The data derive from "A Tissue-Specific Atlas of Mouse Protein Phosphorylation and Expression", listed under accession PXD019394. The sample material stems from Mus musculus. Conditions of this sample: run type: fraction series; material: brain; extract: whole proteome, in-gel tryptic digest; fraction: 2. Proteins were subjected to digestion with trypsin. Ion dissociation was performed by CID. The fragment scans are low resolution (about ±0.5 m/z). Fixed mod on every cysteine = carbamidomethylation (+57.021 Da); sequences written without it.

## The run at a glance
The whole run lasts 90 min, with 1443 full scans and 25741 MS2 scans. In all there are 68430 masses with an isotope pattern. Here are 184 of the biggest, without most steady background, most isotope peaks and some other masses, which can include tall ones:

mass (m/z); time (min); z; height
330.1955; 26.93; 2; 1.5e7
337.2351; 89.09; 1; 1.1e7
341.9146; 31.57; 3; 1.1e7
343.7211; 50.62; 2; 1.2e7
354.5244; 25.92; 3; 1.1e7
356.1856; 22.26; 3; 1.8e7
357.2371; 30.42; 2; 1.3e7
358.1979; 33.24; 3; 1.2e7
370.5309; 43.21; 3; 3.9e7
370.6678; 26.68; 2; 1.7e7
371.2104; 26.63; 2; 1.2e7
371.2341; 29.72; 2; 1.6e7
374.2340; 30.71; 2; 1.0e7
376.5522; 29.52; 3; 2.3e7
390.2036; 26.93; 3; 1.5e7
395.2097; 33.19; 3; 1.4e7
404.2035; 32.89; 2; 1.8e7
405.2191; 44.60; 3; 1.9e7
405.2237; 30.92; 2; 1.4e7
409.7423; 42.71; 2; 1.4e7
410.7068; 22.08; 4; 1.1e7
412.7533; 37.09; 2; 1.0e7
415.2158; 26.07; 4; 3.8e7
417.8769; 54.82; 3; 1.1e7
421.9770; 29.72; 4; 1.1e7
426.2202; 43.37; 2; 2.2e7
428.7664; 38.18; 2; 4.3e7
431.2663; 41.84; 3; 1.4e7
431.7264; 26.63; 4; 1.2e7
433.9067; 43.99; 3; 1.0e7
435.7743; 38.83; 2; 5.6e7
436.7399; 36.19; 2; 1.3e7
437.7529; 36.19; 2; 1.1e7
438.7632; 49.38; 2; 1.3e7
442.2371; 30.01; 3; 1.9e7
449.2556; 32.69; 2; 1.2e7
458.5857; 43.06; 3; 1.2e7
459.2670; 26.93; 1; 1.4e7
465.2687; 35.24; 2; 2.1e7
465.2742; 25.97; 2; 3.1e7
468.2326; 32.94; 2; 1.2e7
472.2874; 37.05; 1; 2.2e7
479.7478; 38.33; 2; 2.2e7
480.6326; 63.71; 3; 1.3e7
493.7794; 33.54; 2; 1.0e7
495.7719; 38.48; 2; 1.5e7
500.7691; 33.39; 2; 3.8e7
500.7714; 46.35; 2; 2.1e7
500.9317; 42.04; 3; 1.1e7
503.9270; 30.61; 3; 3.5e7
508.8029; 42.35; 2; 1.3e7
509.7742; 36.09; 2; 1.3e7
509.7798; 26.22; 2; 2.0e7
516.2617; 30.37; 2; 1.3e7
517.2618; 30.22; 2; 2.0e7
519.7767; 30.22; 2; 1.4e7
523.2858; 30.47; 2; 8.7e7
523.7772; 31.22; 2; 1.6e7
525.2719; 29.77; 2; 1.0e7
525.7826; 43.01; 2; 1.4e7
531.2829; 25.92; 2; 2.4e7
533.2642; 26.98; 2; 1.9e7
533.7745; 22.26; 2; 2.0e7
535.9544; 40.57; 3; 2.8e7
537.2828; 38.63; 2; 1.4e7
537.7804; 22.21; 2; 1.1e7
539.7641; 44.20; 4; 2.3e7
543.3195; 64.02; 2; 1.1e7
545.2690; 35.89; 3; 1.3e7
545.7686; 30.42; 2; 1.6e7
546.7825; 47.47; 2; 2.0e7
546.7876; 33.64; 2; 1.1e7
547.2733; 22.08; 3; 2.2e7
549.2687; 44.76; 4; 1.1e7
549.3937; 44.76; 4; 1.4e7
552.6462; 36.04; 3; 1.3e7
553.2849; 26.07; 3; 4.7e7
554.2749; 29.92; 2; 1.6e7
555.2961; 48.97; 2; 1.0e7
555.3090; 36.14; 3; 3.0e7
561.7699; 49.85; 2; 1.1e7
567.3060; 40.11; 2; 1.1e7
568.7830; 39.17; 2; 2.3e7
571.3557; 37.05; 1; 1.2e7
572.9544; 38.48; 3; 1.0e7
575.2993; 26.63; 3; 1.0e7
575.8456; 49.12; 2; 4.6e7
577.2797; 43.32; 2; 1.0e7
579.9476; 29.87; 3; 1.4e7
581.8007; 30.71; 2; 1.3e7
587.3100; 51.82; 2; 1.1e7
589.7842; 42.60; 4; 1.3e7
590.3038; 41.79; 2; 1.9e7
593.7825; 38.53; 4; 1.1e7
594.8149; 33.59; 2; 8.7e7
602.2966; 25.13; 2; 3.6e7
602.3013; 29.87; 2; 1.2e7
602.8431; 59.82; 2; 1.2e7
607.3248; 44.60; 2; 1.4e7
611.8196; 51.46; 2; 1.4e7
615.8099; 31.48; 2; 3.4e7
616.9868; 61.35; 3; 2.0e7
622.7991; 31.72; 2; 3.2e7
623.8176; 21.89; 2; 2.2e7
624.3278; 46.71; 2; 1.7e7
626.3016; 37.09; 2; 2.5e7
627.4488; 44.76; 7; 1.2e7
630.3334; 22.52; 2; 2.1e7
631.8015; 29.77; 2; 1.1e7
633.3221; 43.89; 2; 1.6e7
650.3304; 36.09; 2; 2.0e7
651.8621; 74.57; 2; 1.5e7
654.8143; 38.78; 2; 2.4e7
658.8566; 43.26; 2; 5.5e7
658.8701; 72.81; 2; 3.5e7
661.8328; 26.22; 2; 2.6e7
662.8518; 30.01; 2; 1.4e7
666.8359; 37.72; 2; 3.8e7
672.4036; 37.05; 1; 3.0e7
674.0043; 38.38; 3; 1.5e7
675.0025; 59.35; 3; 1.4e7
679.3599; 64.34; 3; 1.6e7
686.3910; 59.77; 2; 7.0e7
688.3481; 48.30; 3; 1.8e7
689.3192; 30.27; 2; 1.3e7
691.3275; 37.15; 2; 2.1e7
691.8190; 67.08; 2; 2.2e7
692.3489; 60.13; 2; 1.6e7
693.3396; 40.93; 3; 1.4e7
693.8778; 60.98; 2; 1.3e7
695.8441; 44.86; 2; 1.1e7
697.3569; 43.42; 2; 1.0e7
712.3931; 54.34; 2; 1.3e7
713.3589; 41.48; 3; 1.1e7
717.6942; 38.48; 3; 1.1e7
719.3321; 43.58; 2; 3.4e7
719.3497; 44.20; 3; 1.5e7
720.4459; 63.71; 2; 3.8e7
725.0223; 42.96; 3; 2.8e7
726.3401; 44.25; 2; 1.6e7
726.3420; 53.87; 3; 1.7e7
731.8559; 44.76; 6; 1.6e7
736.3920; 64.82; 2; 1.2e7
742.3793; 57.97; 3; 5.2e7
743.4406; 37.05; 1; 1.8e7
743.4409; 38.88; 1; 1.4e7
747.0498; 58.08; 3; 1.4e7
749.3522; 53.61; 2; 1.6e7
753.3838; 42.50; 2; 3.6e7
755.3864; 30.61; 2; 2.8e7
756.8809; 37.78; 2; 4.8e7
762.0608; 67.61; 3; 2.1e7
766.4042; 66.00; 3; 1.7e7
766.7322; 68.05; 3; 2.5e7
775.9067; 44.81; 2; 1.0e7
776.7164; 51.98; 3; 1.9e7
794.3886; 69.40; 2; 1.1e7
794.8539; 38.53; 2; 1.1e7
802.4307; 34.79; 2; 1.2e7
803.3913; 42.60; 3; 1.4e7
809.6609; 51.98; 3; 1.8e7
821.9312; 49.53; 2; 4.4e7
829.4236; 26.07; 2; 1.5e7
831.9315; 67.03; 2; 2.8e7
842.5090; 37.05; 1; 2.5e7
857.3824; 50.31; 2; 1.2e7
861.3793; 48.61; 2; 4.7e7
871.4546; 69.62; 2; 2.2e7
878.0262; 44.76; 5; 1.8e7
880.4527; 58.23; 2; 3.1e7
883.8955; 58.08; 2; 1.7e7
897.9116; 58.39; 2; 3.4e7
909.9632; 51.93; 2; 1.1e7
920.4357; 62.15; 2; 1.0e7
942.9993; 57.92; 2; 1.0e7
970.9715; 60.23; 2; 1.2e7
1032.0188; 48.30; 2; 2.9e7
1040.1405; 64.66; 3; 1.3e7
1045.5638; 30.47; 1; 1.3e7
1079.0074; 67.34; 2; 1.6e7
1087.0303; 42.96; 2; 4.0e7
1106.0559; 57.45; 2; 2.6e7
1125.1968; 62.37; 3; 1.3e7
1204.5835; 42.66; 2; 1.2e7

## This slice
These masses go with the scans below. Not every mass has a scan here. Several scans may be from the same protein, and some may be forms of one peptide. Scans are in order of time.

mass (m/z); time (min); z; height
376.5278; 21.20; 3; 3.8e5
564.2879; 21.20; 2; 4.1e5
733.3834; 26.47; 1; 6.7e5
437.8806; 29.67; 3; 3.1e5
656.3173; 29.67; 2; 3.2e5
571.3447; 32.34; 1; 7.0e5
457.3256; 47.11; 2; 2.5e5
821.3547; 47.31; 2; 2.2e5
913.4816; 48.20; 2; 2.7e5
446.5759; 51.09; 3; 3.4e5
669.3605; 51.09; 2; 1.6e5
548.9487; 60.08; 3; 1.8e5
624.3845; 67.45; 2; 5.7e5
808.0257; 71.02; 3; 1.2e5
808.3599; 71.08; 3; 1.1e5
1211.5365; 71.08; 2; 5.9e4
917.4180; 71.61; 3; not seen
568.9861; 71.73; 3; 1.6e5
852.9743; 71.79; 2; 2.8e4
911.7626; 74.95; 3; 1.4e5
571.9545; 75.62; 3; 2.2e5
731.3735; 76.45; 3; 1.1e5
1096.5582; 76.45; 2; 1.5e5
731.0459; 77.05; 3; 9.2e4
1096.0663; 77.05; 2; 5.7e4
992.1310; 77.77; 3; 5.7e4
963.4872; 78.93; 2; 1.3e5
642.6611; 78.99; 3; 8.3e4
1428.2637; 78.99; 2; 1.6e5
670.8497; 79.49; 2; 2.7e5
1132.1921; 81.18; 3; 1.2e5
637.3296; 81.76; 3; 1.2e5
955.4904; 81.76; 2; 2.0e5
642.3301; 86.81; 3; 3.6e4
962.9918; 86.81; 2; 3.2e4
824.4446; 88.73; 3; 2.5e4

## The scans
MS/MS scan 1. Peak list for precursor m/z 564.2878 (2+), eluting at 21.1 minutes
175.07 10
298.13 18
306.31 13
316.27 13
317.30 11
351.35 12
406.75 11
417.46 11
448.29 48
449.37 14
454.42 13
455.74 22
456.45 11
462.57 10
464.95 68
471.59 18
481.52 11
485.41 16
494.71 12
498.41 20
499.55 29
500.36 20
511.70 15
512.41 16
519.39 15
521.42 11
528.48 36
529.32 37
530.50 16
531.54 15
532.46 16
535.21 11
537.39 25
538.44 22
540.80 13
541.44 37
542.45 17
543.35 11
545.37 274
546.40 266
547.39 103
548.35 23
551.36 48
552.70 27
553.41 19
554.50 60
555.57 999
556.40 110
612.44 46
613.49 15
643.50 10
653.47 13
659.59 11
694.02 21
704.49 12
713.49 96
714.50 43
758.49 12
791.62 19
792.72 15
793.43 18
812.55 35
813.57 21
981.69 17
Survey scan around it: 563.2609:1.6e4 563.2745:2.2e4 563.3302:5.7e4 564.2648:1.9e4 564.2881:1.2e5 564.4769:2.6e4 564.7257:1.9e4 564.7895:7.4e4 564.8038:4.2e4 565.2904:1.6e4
Best match: EGEVTASHGLK
Estimated confidence: 99%
Alternative assignments: none found
Explained peaks: 498.41 [b5-H2O], 541.44 [y5], 542.45 [y5 isotope], 555.57 [p-H2O 2+], 612.44 [y6], 613.49 [y6 isotope], 713.49 [y7], 714.50 [y7 isotope], 812.55 [y8], 813.57 [y8 isotope]

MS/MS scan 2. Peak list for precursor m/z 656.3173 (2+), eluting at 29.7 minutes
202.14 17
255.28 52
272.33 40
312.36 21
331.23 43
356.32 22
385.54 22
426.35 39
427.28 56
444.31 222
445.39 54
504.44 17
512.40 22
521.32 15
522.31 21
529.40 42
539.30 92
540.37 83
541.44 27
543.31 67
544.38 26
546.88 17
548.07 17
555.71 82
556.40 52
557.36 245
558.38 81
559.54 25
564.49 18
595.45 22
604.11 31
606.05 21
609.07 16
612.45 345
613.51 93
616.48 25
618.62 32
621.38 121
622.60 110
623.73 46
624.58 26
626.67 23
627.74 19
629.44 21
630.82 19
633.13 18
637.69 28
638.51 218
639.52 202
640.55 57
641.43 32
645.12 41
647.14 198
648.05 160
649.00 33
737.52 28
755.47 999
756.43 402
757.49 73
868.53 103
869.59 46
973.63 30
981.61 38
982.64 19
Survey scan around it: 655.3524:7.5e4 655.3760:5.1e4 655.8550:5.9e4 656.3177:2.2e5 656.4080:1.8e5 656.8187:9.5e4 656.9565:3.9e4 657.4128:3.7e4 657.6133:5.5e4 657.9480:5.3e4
Best match: NSELIPN[+0.9840]GSSHR
Estimated confidence: 95%
Alternative assignments: none found
Explained peaks: 202.14 [b2], 312.36 [y2], 331.23 [b3], 426.35 [b4-H2O], 427.28 [b4-NH3], 444.31 [b4], 445.39 [b4 isotope], 529.40 [a5], 539.30 [b5-H2O], 543.31 [y5], 544.38 [y5 isotope], 557.36 [b5], 558.38 [b5 isotope], 755.47 [y7], 756.43 [y7 isotope], 868.53 [y8], 869.59 [y8 isotope], 981.61 [y9]

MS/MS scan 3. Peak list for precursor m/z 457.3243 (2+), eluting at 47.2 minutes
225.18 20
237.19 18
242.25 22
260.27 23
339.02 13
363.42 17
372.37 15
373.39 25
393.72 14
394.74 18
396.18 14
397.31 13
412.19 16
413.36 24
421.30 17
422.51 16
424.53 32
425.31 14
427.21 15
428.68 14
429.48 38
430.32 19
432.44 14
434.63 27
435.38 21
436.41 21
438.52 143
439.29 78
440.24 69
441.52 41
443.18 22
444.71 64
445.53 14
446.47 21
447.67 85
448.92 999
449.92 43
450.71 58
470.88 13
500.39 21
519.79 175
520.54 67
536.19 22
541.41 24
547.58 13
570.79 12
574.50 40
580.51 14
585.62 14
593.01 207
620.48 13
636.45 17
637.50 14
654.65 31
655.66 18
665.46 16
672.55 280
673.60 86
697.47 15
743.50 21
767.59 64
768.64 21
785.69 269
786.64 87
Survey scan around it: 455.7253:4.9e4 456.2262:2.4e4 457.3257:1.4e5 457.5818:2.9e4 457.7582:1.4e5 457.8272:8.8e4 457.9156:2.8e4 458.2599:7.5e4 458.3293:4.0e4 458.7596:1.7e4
Best match: KLSVLILK
Estimated confidence: 99%
Alternative assignments: none found
Explained peaks: 225.18 [b2-NH3], 260.27 [y2], 373.39 [y3], 541.41 [b5], 672.55 [y6], 673.60 [y6 isotope], 785.69 [y7], 786.64 [y7 isotope]

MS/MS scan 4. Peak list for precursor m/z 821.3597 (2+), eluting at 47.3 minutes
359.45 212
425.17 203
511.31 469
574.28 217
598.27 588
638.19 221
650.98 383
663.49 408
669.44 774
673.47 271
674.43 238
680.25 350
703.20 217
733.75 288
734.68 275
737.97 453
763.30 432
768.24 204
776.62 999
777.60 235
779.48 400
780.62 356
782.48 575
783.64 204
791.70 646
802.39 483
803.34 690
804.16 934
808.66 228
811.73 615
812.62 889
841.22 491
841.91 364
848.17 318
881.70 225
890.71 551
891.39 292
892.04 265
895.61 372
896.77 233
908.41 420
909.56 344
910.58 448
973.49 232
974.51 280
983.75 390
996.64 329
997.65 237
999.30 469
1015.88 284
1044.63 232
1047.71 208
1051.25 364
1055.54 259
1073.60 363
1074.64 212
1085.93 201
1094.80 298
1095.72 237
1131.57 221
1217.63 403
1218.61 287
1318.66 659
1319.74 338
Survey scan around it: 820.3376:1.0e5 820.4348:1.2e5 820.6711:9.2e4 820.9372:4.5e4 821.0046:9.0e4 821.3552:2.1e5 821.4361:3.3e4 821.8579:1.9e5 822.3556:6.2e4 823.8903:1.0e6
Best match: CYTGSYQLASGCFK
Estimated confidence: 90%
Alternative assignments: none found
Explained peaks: 425.17 [b3], 511.31 [y4], 598.27 [y5], 669.44 [y6], 782.48 [y7], 783.64 [y7 isotope], 812.62 [p-H2O 2+], 910.58 [y8], 973.49 [b8], 1044.63 [b9], 1055.54 [y9-H2O], 1073.60 [y9], 1074.64 [y9 isotope], 1131.57 [b10], 1217.63 [y11], 1218.61 [y11 isotope], 1318.66 [y12], 1319.74 [y12 isotope]

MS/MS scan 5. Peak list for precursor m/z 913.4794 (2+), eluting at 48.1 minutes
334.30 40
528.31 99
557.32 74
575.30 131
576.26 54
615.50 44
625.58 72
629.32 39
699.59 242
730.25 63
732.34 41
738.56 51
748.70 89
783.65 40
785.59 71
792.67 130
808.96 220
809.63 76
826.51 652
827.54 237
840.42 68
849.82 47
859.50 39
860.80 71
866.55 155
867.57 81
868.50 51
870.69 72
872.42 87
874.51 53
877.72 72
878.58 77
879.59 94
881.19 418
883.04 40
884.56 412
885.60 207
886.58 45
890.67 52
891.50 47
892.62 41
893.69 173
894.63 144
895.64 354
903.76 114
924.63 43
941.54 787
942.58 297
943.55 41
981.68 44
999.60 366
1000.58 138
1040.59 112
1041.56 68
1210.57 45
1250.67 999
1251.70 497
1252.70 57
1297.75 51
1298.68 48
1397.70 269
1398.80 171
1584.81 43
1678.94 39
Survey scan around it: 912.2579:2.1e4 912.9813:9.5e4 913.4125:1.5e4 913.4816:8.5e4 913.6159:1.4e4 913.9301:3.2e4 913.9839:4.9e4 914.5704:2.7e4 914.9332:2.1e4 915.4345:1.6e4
Best match: LQSVM[+15.9949]PLVDPNSPVNAK selected as M+1
Estimated confidence: 98%
Alternative assignments: none found
Explained peaks: 528.31 [y5], 557.32 [b5-H2O], 575.30 [b5], 576.26 [b5 isotope], 615.50 [y6], 699.59 [y13 2+], 785.59 [b7], 792.67 [y15 2+], 826.51 [y8], 827.54 [y8 isotope], 866.55 [b8-H2O], 867.57 [b8-H2O isotope], 884.56 [b8], 885.60 [b8 isotope], 924.63 [y9-NH3], 941.54 [y9], 942.58 [y9 isotope], 981.68 [b9-H2O], 999.60 [b9], 1000.58 [b9 isotope], 1040.59 [y10], 1041.56 [y10 isotope], 1210.57 [b11], 1250.67 [y12], 1251.70 [y12 isotope], 1297.75 [b12], 1298.68 [b12 isotope], 1397.70 [y13], 1398.80 [y13 isotope], 1678.94 [b16]

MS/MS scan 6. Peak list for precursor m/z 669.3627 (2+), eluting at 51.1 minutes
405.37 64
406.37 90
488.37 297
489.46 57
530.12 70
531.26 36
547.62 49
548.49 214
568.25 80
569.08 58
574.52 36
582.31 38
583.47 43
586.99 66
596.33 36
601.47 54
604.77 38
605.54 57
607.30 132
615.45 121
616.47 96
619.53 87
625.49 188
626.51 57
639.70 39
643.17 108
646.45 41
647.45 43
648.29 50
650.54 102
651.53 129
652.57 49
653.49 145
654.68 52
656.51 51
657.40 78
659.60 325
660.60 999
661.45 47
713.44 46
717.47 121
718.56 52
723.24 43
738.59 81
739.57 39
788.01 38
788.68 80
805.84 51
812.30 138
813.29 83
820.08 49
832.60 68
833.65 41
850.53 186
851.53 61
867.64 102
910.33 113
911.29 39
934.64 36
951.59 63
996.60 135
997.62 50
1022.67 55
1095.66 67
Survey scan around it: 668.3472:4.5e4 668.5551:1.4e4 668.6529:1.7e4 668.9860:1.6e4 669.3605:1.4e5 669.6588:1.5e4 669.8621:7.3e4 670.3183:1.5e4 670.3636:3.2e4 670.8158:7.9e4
Best match: ELVEELHPLMK
Estimated confidence: 99%
Alternative assignments: none found
Explained peaks: 488.37 [y4], 489.46 [y4 isotope], 548.49 [y9 2+], 582.31 [b5-H2O], 625.49 [y5], 626.51 [y5 isotope], 660.60 [p-H2O 2+], 713.44 [b6], 738.59 [y6], 739.57 [y6 isotope], 832.60 [b7-H2O], 833.65 [b7-H2O isotope], 850.53 [b7], 851.53 [b7 isotope], 867.64 [y7], 996.60 [y8], 997.62 [y8 isotope], 1095.66 [y9]

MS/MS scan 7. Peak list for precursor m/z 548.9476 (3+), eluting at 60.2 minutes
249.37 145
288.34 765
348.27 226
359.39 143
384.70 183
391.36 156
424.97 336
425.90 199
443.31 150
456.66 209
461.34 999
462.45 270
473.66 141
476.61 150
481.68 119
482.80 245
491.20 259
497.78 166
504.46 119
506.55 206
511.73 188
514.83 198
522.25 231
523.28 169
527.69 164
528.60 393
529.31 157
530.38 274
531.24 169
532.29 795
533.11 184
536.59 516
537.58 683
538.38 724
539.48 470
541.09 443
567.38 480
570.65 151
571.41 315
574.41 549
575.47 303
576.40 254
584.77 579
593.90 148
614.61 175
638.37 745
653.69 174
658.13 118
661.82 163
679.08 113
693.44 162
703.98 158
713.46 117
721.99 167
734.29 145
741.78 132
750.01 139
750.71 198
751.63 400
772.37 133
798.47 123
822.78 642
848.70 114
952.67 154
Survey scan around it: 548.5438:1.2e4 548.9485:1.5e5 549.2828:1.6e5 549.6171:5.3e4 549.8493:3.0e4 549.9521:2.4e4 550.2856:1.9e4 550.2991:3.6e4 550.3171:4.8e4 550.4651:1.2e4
Best match: WHVFLNNCLSNLK
Estimated confidence: 99%
Alternative assignments: none found
Explained peaks: 424.97 [y7 2+], 443.31 [y4-H2O], 461.34 [y4], 462.45 [y4 isotope], 481.68 [y8 2+], 536.59 [b8 2+], 538.38 [y9 2+], 574.41 [y5], 693.44 [b11 2+], 734.29 [y6], 750.01 [b12 2+]

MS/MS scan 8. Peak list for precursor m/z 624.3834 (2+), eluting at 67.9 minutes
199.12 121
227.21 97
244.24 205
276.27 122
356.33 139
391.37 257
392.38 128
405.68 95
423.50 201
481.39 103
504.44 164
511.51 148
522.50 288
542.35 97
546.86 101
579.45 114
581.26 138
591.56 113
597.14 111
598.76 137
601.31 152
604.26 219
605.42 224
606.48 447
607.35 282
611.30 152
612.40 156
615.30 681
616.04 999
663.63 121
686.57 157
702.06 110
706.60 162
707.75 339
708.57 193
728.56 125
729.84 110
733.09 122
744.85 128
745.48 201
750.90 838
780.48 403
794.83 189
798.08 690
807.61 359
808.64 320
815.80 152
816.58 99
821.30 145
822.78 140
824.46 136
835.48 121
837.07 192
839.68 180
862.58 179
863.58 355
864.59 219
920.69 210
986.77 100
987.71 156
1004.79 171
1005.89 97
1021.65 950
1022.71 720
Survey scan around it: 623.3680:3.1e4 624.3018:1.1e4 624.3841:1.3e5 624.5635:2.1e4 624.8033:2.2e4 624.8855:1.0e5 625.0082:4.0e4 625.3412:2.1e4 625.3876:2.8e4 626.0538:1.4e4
Best match: LITITTTLFPK
Estimated confidence: 99%
Alternative assignments: none found
Explained peaks: 227.21 [b2 or y2-NH3], 244.24 [y2], 391.37 [y3], 504.44 [y4], 511.51 [y9 2+], 542.35 [b5], 605.42 [y5], 615.30 [p-H2O 2+], 706.60 [y6], 807.61 [y7], 839.68 [b8-H2O], 920.69 [y8], 986.77 [b9-H2O], 1004.79 [b9], 1005.89 [b9 isotope], 1021.65 [y9], 1022.71 [y9 isotope]

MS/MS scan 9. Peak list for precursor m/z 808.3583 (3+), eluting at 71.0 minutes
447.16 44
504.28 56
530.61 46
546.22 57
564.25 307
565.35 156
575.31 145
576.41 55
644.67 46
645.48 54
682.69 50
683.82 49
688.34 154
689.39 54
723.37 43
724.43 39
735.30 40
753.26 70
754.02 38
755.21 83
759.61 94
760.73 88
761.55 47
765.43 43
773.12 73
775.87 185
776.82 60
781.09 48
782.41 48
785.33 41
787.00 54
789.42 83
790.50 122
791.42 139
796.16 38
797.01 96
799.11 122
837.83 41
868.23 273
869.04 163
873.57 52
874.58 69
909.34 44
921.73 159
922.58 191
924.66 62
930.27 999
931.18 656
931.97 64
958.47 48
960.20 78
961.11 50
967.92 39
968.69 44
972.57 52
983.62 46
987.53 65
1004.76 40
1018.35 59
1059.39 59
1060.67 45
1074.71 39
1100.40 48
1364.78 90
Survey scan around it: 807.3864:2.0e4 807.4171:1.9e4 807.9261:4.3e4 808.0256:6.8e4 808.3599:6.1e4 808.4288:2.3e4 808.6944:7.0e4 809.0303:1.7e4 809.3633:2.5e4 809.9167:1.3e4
Best match: YGDEVPGAEMEN[+0.9840]AWNALANNEK
Estimated confidence: 85%
Alternative assignments: none found
Explained peaks: 447.16 [b4-H2O], 504.28 [y4], 546.22 [b5-H2O], 564.25 [b5], 575.31 [y5], 576.41 [y5 isotope], 759.61 [y7], 775.87 [b14 2+], 789.42 [b8], 868.23 [b16 2+], 873.57 [y8], 930.27 [y17 2+]

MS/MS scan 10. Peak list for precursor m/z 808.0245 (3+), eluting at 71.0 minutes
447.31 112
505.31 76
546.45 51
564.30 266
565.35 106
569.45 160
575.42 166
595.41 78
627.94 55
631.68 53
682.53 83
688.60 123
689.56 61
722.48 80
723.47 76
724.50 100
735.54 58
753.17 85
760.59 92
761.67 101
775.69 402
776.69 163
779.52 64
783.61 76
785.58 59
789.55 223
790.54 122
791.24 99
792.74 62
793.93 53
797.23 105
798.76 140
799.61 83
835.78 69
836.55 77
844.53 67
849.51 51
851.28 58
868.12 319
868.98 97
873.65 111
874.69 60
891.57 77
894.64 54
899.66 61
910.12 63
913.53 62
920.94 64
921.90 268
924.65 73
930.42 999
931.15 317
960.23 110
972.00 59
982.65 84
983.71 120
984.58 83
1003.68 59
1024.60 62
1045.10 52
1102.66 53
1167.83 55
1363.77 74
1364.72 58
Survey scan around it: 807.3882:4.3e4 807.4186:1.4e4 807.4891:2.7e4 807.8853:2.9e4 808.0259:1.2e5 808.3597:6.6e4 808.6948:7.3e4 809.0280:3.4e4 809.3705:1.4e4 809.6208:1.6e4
Compared with scan 9, this peptide measures about 1.00 Da lighter. The peaks in common include that scan's b5, b8, b14 2+, b16 2+, y5, y8 and y17 2+.
Best match: YGDEVPGAEMENAWNALANNEK
Estimated confidence: 90%
Alternative assignments: none found
Explained peaks: 447.31 [b4-H2O], 546.45 [b5-H2O], 564.30 [b5], 565.35 [b5 isotope], 575.42 [y5], 682.53 [b13 2+], 688.60 [y6], 689.56 [y6 isotope], 753.17 [y13 2+], 775.69 [b14 2+], 789.55 [b8], 790.54 [b8 isotope], 868.12 [b16 2+], 873.65 [y8], 874.69 [y8 isotope], 924.65 [b17 2+], 930.42 [y17 2+], 960.23 [b18 2+], 1363.77 [b13], 1364.72 [b13 isotope]

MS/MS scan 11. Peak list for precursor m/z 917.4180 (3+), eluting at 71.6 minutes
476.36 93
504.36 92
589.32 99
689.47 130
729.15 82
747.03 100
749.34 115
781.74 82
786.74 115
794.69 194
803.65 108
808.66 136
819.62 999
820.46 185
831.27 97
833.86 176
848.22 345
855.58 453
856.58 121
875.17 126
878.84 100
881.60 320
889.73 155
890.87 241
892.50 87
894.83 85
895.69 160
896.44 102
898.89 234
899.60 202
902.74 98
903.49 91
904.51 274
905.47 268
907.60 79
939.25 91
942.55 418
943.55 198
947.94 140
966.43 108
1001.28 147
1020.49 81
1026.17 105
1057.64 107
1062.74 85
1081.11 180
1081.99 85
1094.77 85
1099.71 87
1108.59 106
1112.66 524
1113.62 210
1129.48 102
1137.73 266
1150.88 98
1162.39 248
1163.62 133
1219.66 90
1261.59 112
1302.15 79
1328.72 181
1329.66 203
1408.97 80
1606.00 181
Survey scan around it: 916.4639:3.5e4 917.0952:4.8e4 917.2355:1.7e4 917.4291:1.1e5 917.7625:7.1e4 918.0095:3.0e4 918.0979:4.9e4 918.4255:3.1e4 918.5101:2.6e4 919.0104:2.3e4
Best match: AM[+15.9949]SAVLCCGPVFDNVGLSPDGYLYK selected as M+1
Estimated confidence: 85%
Alternative assignments: none found
Explained peaks: 476.36 [b5], 589.32 [b6], 749.34 [b7], 794.69 [y14 2+], 819.62 [b15 2+], 848.22 [b16 2+], 855.58 [y7], 856.58 [y7 isotope], 892.50 [y16 2+], 895.69 [b17-H2O 2+], 904.51 [b17 2+], 942.55 [y8], 943.55 [y8 isotope], 947.94 [b18 2+], 966.43 [b9], 1001.28 [y18 2+], 1081.11 [y19 2+], 1112.66 [y10], 1113.62 [y10 isotope], 1137.73 [y20 2+], 1162.39 [b11], 1302.15 [b24 2+]

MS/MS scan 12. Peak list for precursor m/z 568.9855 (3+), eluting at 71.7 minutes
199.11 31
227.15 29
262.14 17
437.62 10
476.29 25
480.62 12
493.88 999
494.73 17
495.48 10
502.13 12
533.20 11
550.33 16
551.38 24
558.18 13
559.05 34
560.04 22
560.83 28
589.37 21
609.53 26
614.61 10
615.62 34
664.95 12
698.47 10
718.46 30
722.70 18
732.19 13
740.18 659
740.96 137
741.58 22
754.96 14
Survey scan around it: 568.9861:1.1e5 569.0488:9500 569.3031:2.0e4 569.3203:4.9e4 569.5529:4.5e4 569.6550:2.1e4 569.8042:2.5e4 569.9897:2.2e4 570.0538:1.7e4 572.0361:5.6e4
Best match: LLPWLHNIELVDSR
Estimated confidence: 99%
Alternative assignments: none found
Explained peaks: 227.15 [b2], 476.29 [y4], 493.88 [y12 3+], 559.05 [b9 2+], 589.37 [y5], 615.62 [b10 2+], 718.46 [y6], 740.18 [y12 2+]

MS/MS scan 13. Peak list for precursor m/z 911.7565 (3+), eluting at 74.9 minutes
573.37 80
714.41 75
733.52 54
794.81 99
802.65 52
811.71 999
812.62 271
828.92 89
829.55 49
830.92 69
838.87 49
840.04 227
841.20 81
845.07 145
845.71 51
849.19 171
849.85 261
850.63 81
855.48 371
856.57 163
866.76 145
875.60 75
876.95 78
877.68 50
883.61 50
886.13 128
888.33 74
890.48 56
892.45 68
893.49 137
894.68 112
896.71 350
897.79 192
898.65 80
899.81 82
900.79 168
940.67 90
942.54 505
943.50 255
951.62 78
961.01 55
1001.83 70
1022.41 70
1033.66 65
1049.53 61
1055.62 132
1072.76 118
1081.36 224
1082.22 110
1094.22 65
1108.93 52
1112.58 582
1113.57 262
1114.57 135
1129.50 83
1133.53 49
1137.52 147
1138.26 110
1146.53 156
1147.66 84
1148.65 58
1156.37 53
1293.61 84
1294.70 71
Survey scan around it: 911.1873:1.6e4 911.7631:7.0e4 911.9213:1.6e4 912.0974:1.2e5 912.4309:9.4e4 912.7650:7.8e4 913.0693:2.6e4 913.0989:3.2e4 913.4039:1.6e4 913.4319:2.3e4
Best match: AMSAVLCCGPVFDNVGLSPDGYLYK
Estimated confidence: 90%
Alternative assignments: none found
Explained peaks: 573.37 [b6], 733.52 [b7], 811.71 [b15 2+], 830.92 [b16-H2O 2+], 840.04 [b16 2+], 855.48 [y7], 856.57 [y7 isotope], 892.45 [y16 2+], 893.49 [b8], 896.71 [b17 2+], 942.54 [y8], 943.50 [y8 isotope], 1055.62 [y9], 1081.36 [y19 2+], 1112.58 [y10], 1113.57 [y10 isotope], 1137.52 [y20 2+], 1146.53 [b11], 1147.66 [b11 isotope], 1293.61 [b12], 1294.70 [b12 isotope]

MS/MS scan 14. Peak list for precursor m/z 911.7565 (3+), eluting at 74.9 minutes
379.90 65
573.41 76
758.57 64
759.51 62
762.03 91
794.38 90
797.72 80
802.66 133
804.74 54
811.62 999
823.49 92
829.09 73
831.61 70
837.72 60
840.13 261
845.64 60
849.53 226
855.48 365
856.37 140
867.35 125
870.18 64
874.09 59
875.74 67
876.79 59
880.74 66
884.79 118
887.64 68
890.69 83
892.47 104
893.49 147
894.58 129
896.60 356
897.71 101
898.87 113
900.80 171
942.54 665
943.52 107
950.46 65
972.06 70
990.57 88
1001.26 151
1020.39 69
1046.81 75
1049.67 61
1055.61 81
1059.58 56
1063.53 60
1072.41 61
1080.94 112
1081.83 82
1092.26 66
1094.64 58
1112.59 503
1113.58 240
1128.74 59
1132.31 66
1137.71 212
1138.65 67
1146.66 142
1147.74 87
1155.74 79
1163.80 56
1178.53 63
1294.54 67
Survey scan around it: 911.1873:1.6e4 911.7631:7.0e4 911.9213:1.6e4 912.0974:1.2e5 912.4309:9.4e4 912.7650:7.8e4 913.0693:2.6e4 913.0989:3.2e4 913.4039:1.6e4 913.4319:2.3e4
Same precursor as scan 13 and at about the same time. The peaks in common include scan 13's b17 2+, y7, y8, y9, y10, y16 2+, y19 2+ and y20 2+.
Best match: AMSAVLCCGPVFDNVGLSPDGYLYK
Estimated confidence: 90%
Alternative assignments: none found
Explained peaks: 379.90 [y6 2+], 573.41 [b6], 758.57 [y6], 762.03 [b14 2+], 794.38 [y14 2+], 802.66 [b15-H2O 2+], 811.62 [b15 2+], 840.13 [b16 2+], 855.48 [y7], 856.37 [y7 isotope], 887.64 [b17-H2O 2+], 892.47 [y16 2+], 893.49 [b8], 896.60 [b17 2+], 942.54 [y8], 943.52 [y8 isotope], 950.46 [b9], 1001.26 [y18 2+], 1055.61 [y9], 1080.94 [y19 2+], 1094.64 [y10-H2O], 1112.59 [y10], 1113.58 [y10 isotope], 1137.71 [y20 2+], 1146.66 [b11], 1147.74 [b11 isotope]

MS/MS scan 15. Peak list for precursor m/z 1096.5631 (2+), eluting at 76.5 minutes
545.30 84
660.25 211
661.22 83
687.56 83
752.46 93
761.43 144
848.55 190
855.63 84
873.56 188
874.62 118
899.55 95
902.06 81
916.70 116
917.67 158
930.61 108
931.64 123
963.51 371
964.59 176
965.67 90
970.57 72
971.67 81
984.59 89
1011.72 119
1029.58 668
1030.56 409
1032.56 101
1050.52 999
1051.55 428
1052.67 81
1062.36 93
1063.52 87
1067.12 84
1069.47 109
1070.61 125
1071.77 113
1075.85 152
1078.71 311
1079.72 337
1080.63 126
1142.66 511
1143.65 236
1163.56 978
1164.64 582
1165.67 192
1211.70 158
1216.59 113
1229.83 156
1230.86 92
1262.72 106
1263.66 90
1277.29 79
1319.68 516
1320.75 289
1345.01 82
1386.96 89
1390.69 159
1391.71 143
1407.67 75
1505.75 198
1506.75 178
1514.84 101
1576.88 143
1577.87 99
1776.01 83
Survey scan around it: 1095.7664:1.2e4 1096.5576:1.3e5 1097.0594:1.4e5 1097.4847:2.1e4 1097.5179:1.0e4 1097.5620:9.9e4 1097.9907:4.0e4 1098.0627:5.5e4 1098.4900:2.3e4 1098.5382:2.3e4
Best match: IFELLADAGVISDSTN[+0.9840]GALER
Estimated confidence: 98%
Alternative assignments: none found
Explained peaks: 545.30 [y5], 660.25 [y6 or y13 2+], 687.56 [b6], 761.43 [y7], 848.55 [y8], 873.56 [b8], 874.62 [b8 isotope], 902.06 [y18 2+], 930.61 [b9], 963.51 [y9], 964.59 [y9 isotope], 1029.58 [b10], 1030.56 [b10 isotope], 1050.52 [y10], 1051.55 [y10 isotope], 1142.66 [b11], 1143.65 [b11 isotope], 1163.56 [y11], 1164.64 [y11 isotope], 1211.70 [b12-H2O], 1229.83 [b12], 1230.86 [b12 isotope], 1262.72 [y12], 1263.66 [y12 isotope], 1319.68 [y13], 1320.75 [y13 isotope], 1390.69 [y14], 1391.71 [y14 isotope], 1505.75 [y15], 1506.75 [y15 isotope], 1514.84 [b15-H2O], 1576.88 [y16], 1577.87 [y16 isotope], 1776.01 [b18]

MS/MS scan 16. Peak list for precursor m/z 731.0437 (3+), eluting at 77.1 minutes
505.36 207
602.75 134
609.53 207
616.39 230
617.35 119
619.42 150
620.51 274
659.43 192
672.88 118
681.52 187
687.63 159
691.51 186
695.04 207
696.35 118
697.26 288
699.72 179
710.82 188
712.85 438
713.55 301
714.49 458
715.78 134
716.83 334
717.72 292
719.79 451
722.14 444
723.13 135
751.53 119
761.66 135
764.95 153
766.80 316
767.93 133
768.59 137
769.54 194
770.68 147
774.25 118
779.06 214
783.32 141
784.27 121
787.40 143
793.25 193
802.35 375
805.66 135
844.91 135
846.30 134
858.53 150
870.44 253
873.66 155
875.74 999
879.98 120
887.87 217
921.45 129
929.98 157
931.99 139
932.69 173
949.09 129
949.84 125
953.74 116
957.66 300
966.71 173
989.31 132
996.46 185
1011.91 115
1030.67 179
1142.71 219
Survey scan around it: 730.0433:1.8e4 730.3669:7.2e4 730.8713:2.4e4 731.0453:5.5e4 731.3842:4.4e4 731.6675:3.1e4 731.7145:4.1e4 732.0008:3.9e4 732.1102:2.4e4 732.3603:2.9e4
Best match: IFELLADAGVISDSTNGALER
Estimated confidence: 90%
Alternative assignments: none found
Explained peaks: 616.39 [b5], 617.35 [b5 isotope], 659.43 [y6], 672.88 [b13 2+], 716.83 [b14 2+], 766.80 [b15 2+], 802.35 [b7], 844.91 [y17 2+], 1142.71 [b11]

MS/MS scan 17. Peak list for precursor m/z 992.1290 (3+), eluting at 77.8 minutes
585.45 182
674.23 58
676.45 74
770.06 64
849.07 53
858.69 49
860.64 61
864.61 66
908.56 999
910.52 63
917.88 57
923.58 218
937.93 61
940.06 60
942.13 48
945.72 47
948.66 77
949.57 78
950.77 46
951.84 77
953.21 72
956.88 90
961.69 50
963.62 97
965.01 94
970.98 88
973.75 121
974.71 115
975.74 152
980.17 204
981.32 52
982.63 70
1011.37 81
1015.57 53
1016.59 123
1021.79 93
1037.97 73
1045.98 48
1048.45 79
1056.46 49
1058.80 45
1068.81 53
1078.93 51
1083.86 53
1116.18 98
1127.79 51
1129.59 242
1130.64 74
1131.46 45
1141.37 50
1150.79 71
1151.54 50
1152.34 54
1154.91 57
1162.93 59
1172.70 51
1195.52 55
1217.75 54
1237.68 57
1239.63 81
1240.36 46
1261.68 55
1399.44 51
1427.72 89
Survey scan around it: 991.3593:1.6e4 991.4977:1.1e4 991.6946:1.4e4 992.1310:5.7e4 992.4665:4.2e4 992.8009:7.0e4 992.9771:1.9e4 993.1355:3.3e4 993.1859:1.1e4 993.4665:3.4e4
Best match: GEDPQFDQVISSM[+15.9949]SSLSEYCLPSILR
Estimated confidence: 90%
Alternative assignments: none found
Explained peaks: 585.45 [y5], 674.23 [b6], 858.69 [y7], 923.58 [y16 2+], 970.98 [y17-H2O 2+], 980.17 [y17 2+], 1016.59 [b9], 1021.79 [y8], 1129.59 [b10], 1130.64 [b10 isotope], 1150.79 [y9], 1237.68 [y10]

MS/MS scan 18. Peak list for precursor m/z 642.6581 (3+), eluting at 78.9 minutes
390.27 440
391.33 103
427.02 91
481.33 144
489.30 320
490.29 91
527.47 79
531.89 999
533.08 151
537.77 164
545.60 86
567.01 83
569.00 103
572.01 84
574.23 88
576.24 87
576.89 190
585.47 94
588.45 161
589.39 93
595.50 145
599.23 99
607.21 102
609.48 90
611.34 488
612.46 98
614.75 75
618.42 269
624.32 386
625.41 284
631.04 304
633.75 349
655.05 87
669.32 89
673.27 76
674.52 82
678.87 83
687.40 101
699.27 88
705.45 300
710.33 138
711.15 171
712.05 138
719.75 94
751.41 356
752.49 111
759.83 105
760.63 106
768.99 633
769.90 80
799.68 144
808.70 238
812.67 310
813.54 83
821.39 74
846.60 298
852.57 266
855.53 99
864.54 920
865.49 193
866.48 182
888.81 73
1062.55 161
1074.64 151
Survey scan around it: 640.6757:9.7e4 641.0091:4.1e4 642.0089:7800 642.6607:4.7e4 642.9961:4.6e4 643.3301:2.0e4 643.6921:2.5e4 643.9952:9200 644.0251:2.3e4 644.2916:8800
Best match: M[+15.9949]YPELTLPLFSEVSQR
Estimated confidence: 99%
Alternative assignments: none found
Explained peaks: 390.27 [y3], 391.33 [y3 isotope], 481.33 [b8 2+], 489.30 [y4], 490.29 [y4 isotope], 531.89 [y9 2+], 537.77 [b9 2+], 588.45 [y10 2+], 611.34 [b10 2+], 618.42 [y5], 655.05 [b11 2+], 687.40 [y6-H2O], 705.45 [y6], 751.41 [b6], 752.49 [b6 isotope], 768.99 [b13 2+], 808.70 [y14 2+], 812.67 [b14 2+], 852.57 [y7], 864.54 [b7], 865.49 [b7 isotope], 1062.55 [y9], 1074.64 [b9]

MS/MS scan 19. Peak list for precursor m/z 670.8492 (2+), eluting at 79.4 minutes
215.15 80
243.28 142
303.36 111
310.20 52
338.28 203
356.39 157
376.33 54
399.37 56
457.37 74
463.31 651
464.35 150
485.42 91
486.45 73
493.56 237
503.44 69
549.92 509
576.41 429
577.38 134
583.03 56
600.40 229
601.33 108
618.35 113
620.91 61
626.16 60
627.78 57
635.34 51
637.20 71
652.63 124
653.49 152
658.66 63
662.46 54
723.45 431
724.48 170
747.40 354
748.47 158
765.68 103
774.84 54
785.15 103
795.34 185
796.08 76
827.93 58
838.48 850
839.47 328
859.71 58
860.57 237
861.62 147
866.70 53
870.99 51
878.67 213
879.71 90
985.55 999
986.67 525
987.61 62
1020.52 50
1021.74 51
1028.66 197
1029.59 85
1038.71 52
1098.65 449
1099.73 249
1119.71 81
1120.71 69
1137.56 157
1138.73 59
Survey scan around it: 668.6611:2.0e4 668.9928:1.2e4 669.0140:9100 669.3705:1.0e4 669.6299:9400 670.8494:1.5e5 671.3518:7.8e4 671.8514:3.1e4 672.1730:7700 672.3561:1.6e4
Best match: EIIFDFLCVGK
Estimated confidence: 99%
Alternative assignments: none found
Explained peaks: 215.15 [a2], 243.28 [b2], 303.36 [y3], 338.28 [b3-H2O], 356.39 [b3], 463.31 [y4], 464.35 [y4 isotope], 485.42 [b4-H2O], 493.56 [y8 2+], 503.44 [b4], 549.92 [y9 2+], 576.41 [y5], 577.38 [y5 isotope], 600.40 [b5-H2O], 601.33 [b5-H2O isotope], 618.35 [b5], 723.45 [y6], 724.48 [y6 isotope], 747.40 [b6-H2O], 748.47 [b6-H2O isotope], 838.48 [y7], 839.47 [y7 isotope], 860.57 [b7-H2O], 861.62 [b7-H2O isotope], 878.67 [b7], 879.71 [b7 isotope], 985.55 [y8], 986.67 [y8 isotope], 1020.52 [b8-H2O], 1038.71 [b8], 1098.65 [y9], 1099.73 [y9 isotope], 1119.71 [b9-H2O], 1120.71 [b9-H2O isotope], 1137.56 [b9], 1138.73 [b9 isotope]

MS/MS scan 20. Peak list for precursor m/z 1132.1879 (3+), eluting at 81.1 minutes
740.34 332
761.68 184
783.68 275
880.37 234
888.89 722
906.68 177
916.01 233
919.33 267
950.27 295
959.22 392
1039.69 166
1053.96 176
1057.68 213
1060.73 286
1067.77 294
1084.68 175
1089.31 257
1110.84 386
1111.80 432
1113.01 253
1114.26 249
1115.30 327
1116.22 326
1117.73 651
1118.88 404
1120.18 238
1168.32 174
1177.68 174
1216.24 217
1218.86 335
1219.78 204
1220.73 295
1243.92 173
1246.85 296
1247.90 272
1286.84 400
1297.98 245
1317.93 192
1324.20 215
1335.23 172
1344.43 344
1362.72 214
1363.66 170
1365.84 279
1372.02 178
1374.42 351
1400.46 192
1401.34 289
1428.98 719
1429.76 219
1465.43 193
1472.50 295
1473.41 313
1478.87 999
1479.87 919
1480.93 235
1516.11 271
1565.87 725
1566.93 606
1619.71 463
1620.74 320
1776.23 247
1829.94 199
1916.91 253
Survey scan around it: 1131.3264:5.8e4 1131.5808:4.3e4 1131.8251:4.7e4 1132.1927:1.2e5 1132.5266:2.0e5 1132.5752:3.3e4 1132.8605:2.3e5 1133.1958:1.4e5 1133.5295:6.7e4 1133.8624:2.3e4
Best match: YSNSSGGSYDEDKNDPISPYTGWLLSITEAK
Estimated confidence: 99%
Alternative assignments: none found
Explained peaks: 740.34 [b8], 783.68 [y14 2+], 888.89 [y16 2+], 906.68 [b17-H2O 2+], 959.22 [b18 2+], 1060.73 [y9], 1089.31 [b20 2+], 1117.73 [y10], 1118.88 [y10 isotope], 1168.32 [b22 2+], 1218.86 [y11], 1219.78 [y11 isotope], 1246.85 [y22 2+], 1317.93 [b24 2+], 1362.72 [y24-H2O 2+ or a13], 1372.02 [y24 2+], 1374.42 [b25 2+], 1400.46 [y25 2+], 1428.98 [y26 2+], 1465.43 [b27-H2O 2+], 1472.50 [y27 2+], 1478.87 [y13], 1479.87 [y13 isotope], 1565.87 [y14], 1566.93 [y14 isotope], 1619.71 [b15], 1620.74 [b15 isotope], 1829.94 [b17], 1916.91 [b18]

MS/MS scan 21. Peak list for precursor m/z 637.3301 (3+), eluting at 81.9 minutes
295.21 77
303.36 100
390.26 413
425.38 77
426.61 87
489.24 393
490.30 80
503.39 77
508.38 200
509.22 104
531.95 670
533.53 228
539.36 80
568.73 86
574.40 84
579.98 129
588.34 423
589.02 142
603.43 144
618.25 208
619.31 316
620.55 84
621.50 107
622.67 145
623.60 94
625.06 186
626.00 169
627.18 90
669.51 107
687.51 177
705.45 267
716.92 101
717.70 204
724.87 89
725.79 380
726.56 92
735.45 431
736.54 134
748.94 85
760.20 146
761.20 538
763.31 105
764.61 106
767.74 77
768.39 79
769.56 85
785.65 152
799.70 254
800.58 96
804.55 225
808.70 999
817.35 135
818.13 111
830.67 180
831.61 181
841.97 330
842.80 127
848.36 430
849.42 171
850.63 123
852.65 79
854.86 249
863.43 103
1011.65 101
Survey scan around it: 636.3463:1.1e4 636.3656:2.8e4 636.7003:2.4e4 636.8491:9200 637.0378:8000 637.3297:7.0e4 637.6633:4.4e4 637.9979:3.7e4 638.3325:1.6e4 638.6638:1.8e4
Against scan 18, the neutral mass is about 15.98 Da lighter. Shared peaks include scan 18's y3, y4, y5, y6, y7, y9 2+, y10 2+ and y14 2+. Shifted by that mass, divided by the ion's charge: scan 18's b6 to 735.45, b7 to 848.36, b10 2+ to 603.43, b13 2+ to 761.20, b14 2+ to 804.55.
Best match: MYPELTLPLFSEVSQR
Estimated confidence: 99%
Alternative assignments: none found
Explained peaks: 295.21 [b2], 303.36 [y2], 390.26 [y3], 489.24 [y4], 490.30 [y4 isotope], 503.39 [b4-H2O], 531.95 [y9 2+], 588.34 [y10 2+], 603.43 [b10 2+], 618.25 [y5], 705.45 [y6], 735.45 [b6], 736.54 [b6 isotope], 760.20 [y13 2+], 761.20 [b13 2+], 804.55 [b14 2+], 808.70 [y14 2+], 848.36 [b7], 849.42 [b7 isotope], 852.65 [y7]

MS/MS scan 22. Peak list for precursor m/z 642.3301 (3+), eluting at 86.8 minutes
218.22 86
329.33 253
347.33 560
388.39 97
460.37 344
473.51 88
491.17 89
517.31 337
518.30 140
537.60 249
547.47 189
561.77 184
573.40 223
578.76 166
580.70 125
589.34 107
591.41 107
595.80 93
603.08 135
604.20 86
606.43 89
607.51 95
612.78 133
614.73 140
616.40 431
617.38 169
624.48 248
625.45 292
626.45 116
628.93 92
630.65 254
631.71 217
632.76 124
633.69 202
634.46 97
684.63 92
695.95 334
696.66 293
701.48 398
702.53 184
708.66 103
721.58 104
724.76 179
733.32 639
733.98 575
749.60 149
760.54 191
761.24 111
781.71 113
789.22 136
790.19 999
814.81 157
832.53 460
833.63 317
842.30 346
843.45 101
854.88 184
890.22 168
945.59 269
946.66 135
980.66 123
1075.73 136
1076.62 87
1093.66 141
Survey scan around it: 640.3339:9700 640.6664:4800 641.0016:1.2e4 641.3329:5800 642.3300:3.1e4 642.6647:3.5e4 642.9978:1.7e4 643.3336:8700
Best match: EIYEVSMQLMQILEAK
Estimated confidence: 99%
Alternative assignments: none found
Explained peaks: 218.22 [y2], 347.33 [y3], 460.37 [y4], 473.51 [y8 2+], 517.31 [b4-H2O], 518.30 [b4-H2O isotope], 537.60 [y9 2+], 547.47 [b9 2+], 573.40 [y5], 603.08 [y10 2+], 612.78 [b10 2+], 616.40 [b5-H2O], 617.38 [b5-H2O isotope], 695.95 [y12 2+], 701.48 [y6], 702.53 [y6 isotope], 733.32 [b12 2+], 760.54 [y13 2+], 790.19 [b13 2+], 832.53 [y7], 833.63 [y7 isotope], 842.30 [y14 2+], 945.59 [y8], 946.66 [y8 isotope], 1093.66 [b9]

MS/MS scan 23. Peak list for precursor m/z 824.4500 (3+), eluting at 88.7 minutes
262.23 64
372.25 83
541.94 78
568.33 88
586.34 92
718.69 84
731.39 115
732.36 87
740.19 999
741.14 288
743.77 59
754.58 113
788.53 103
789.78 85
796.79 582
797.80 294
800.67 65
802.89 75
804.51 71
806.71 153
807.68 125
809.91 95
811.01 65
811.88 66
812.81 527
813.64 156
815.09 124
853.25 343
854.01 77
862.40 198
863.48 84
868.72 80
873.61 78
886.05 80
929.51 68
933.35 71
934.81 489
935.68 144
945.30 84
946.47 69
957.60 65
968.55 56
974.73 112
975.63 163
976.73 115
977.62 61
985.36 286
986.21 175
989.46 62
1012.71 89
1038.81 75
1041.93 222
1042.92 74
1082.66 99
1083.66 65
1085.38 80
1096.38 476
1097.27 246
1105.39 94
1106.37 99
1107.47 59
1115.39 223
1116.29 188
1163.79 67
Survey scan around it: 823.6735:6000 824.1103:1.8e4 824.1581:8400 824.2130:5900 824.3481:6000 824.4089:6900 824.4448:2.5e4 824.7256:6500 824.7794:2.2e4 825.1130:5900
Best match: QIM[+15.9949]LTYLLPWLHN[+0.9840]IELVDSR
Estimated confidence: 65%
Alternative assignments: QIM[+15.9949]LTYLLPWLHNIELVDSR selected as M+1, probability 25%
Deamidation and a 13C precursor both add about 1 Da.
Explained peaks (top candidate): 262.23 [y2], 372.25 [b3-NH3], 586.34 [b5-NH3], 740.19 [y12 2+], 754.58 [b12-H2O 2+], 796.79 [y13 2+], 811.88 [b13-H2O 2+], 853.25 [y14 2+], 862.40 [b7-NH3], 863.48 [b7-NH3 isotope], 929.51 [y8-NH3], 934.81 [y15 2+], 985.36 [y16 2+], 1041.93 [y17 2+], 1105.39 [b18 2+], 1115.39 [y18 2+]

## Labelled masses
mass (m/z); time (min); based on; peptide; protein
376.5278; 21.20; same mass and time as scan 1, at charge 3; EGEVTASHGLK; Fry
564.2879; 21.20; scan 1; EGEVTASHGLK; Fry
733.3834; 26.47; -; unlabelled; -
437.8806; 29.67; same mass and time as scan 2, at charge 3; NSELIPN[+0.9840]GSSHR; Fry
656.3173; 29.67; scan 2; NSELIPN[+0.9840]GSSHR; Fry
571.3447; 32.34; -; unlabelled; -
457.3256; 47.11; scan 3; KLSVLILK; Fry
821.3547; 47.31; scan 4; CYTGSYQLASGCFK; Fry
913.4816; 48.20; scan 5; LQSVM[+15.9949]PLVDPNSPVNAK selected as M+1; Fry
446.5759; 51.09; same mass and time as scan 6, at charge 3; ELVEELHPLMK; Fry
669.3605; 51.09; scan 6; ELVEELHPLMK; Fry
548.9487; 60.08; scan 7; WHVFLNNCLSNLK; Fry
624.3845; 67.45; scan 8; LITITTTLFPK; Fry
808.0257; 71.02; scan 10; YGDEVPGAEMENAWNALANNEK; Fry
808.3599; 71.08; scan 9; YGDEVPGAEMEN[+0.9840]AWNALANNEK; Fry
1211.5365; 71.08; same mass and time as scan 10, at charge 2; YGDEVPGAEMENAWNALANNEK; Fry
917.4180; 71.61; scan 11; AM[+15.9949]SAVLCCGPVFDNVGLSPDGYLYK selected as M+1; Fry
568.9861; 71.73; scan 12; LLPWLHNIELVDSR; Fry
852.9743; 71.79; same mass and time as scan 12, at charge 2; LLPWLHNIELVDSR; Fry
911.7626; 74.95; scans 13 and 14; AMSAVLCCGPVFDNVGLSPDGYLYK; Fry
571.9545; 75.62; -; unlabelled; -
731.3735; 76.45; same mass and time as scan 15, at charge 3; IFELLADAGVISDSTN[+0.9840]GALER; Fry
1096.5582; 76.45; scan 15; IFELLADAGVISDSTN[+0.9840]GALER; Fry
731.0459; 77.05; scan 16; IFELLADAGVISDSTNGALER; Fry
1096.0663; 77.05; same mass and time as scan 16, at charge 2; IFELLADAGVISDSTNGALER; Fry
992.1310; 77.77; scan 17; GEDPQFDQVISSM[+15.9949]SSLSEYCLPSILR; Fry
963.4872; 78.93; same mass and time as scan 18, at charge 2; M[+15.9949]YPELTLPLFSEVSQR; Fry
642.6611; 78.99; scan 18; M[+15.9949]YPELTLPLFSEVSQR; Fry
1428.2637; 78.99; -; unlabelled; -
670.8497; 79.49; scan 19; EIIFDFLCVGK; Fry
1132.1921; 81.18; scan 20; YSNSSGGSYDEDKNDPISPYTGWLLSITEAK; Fry
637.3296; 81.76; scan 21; MYPELTLPLFSEVSQR; Fry
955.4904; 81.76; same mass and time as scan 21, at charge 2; MYPELTLPLFSEVSQR; Fry
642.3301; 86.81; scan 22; EIYEVSMQLMQILEAK; Fry
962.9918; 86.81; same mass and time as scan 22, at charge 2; EIYEVSMQLMQILEAK; Fry
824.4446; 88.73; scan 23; QIM[+15.9949]LTYLLPWLHN[+0.9840]IELVDSR (uncertain); Fry

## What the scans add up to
- Scans 1, 2, 3, 4, 5, 6, 7, 8, 9, 10, 11, 12, 13, 14, 15, 16, 17, 18, 19, 20, 21, 22 and 23: 18 peptides of Protein furry homolog (Fry, E9Q8I9). These scans cover residues 101-126, 381-393, 430-440, 473-483, 715-726, 758-765, 884-900, 1000-1010, 1036-1056, 1161-1185, 1227-1240, 1272-1287, 1329-1344, 1354-1373, 1392-1402, 1426-1447 and 1576-1606 of its 3020 residues.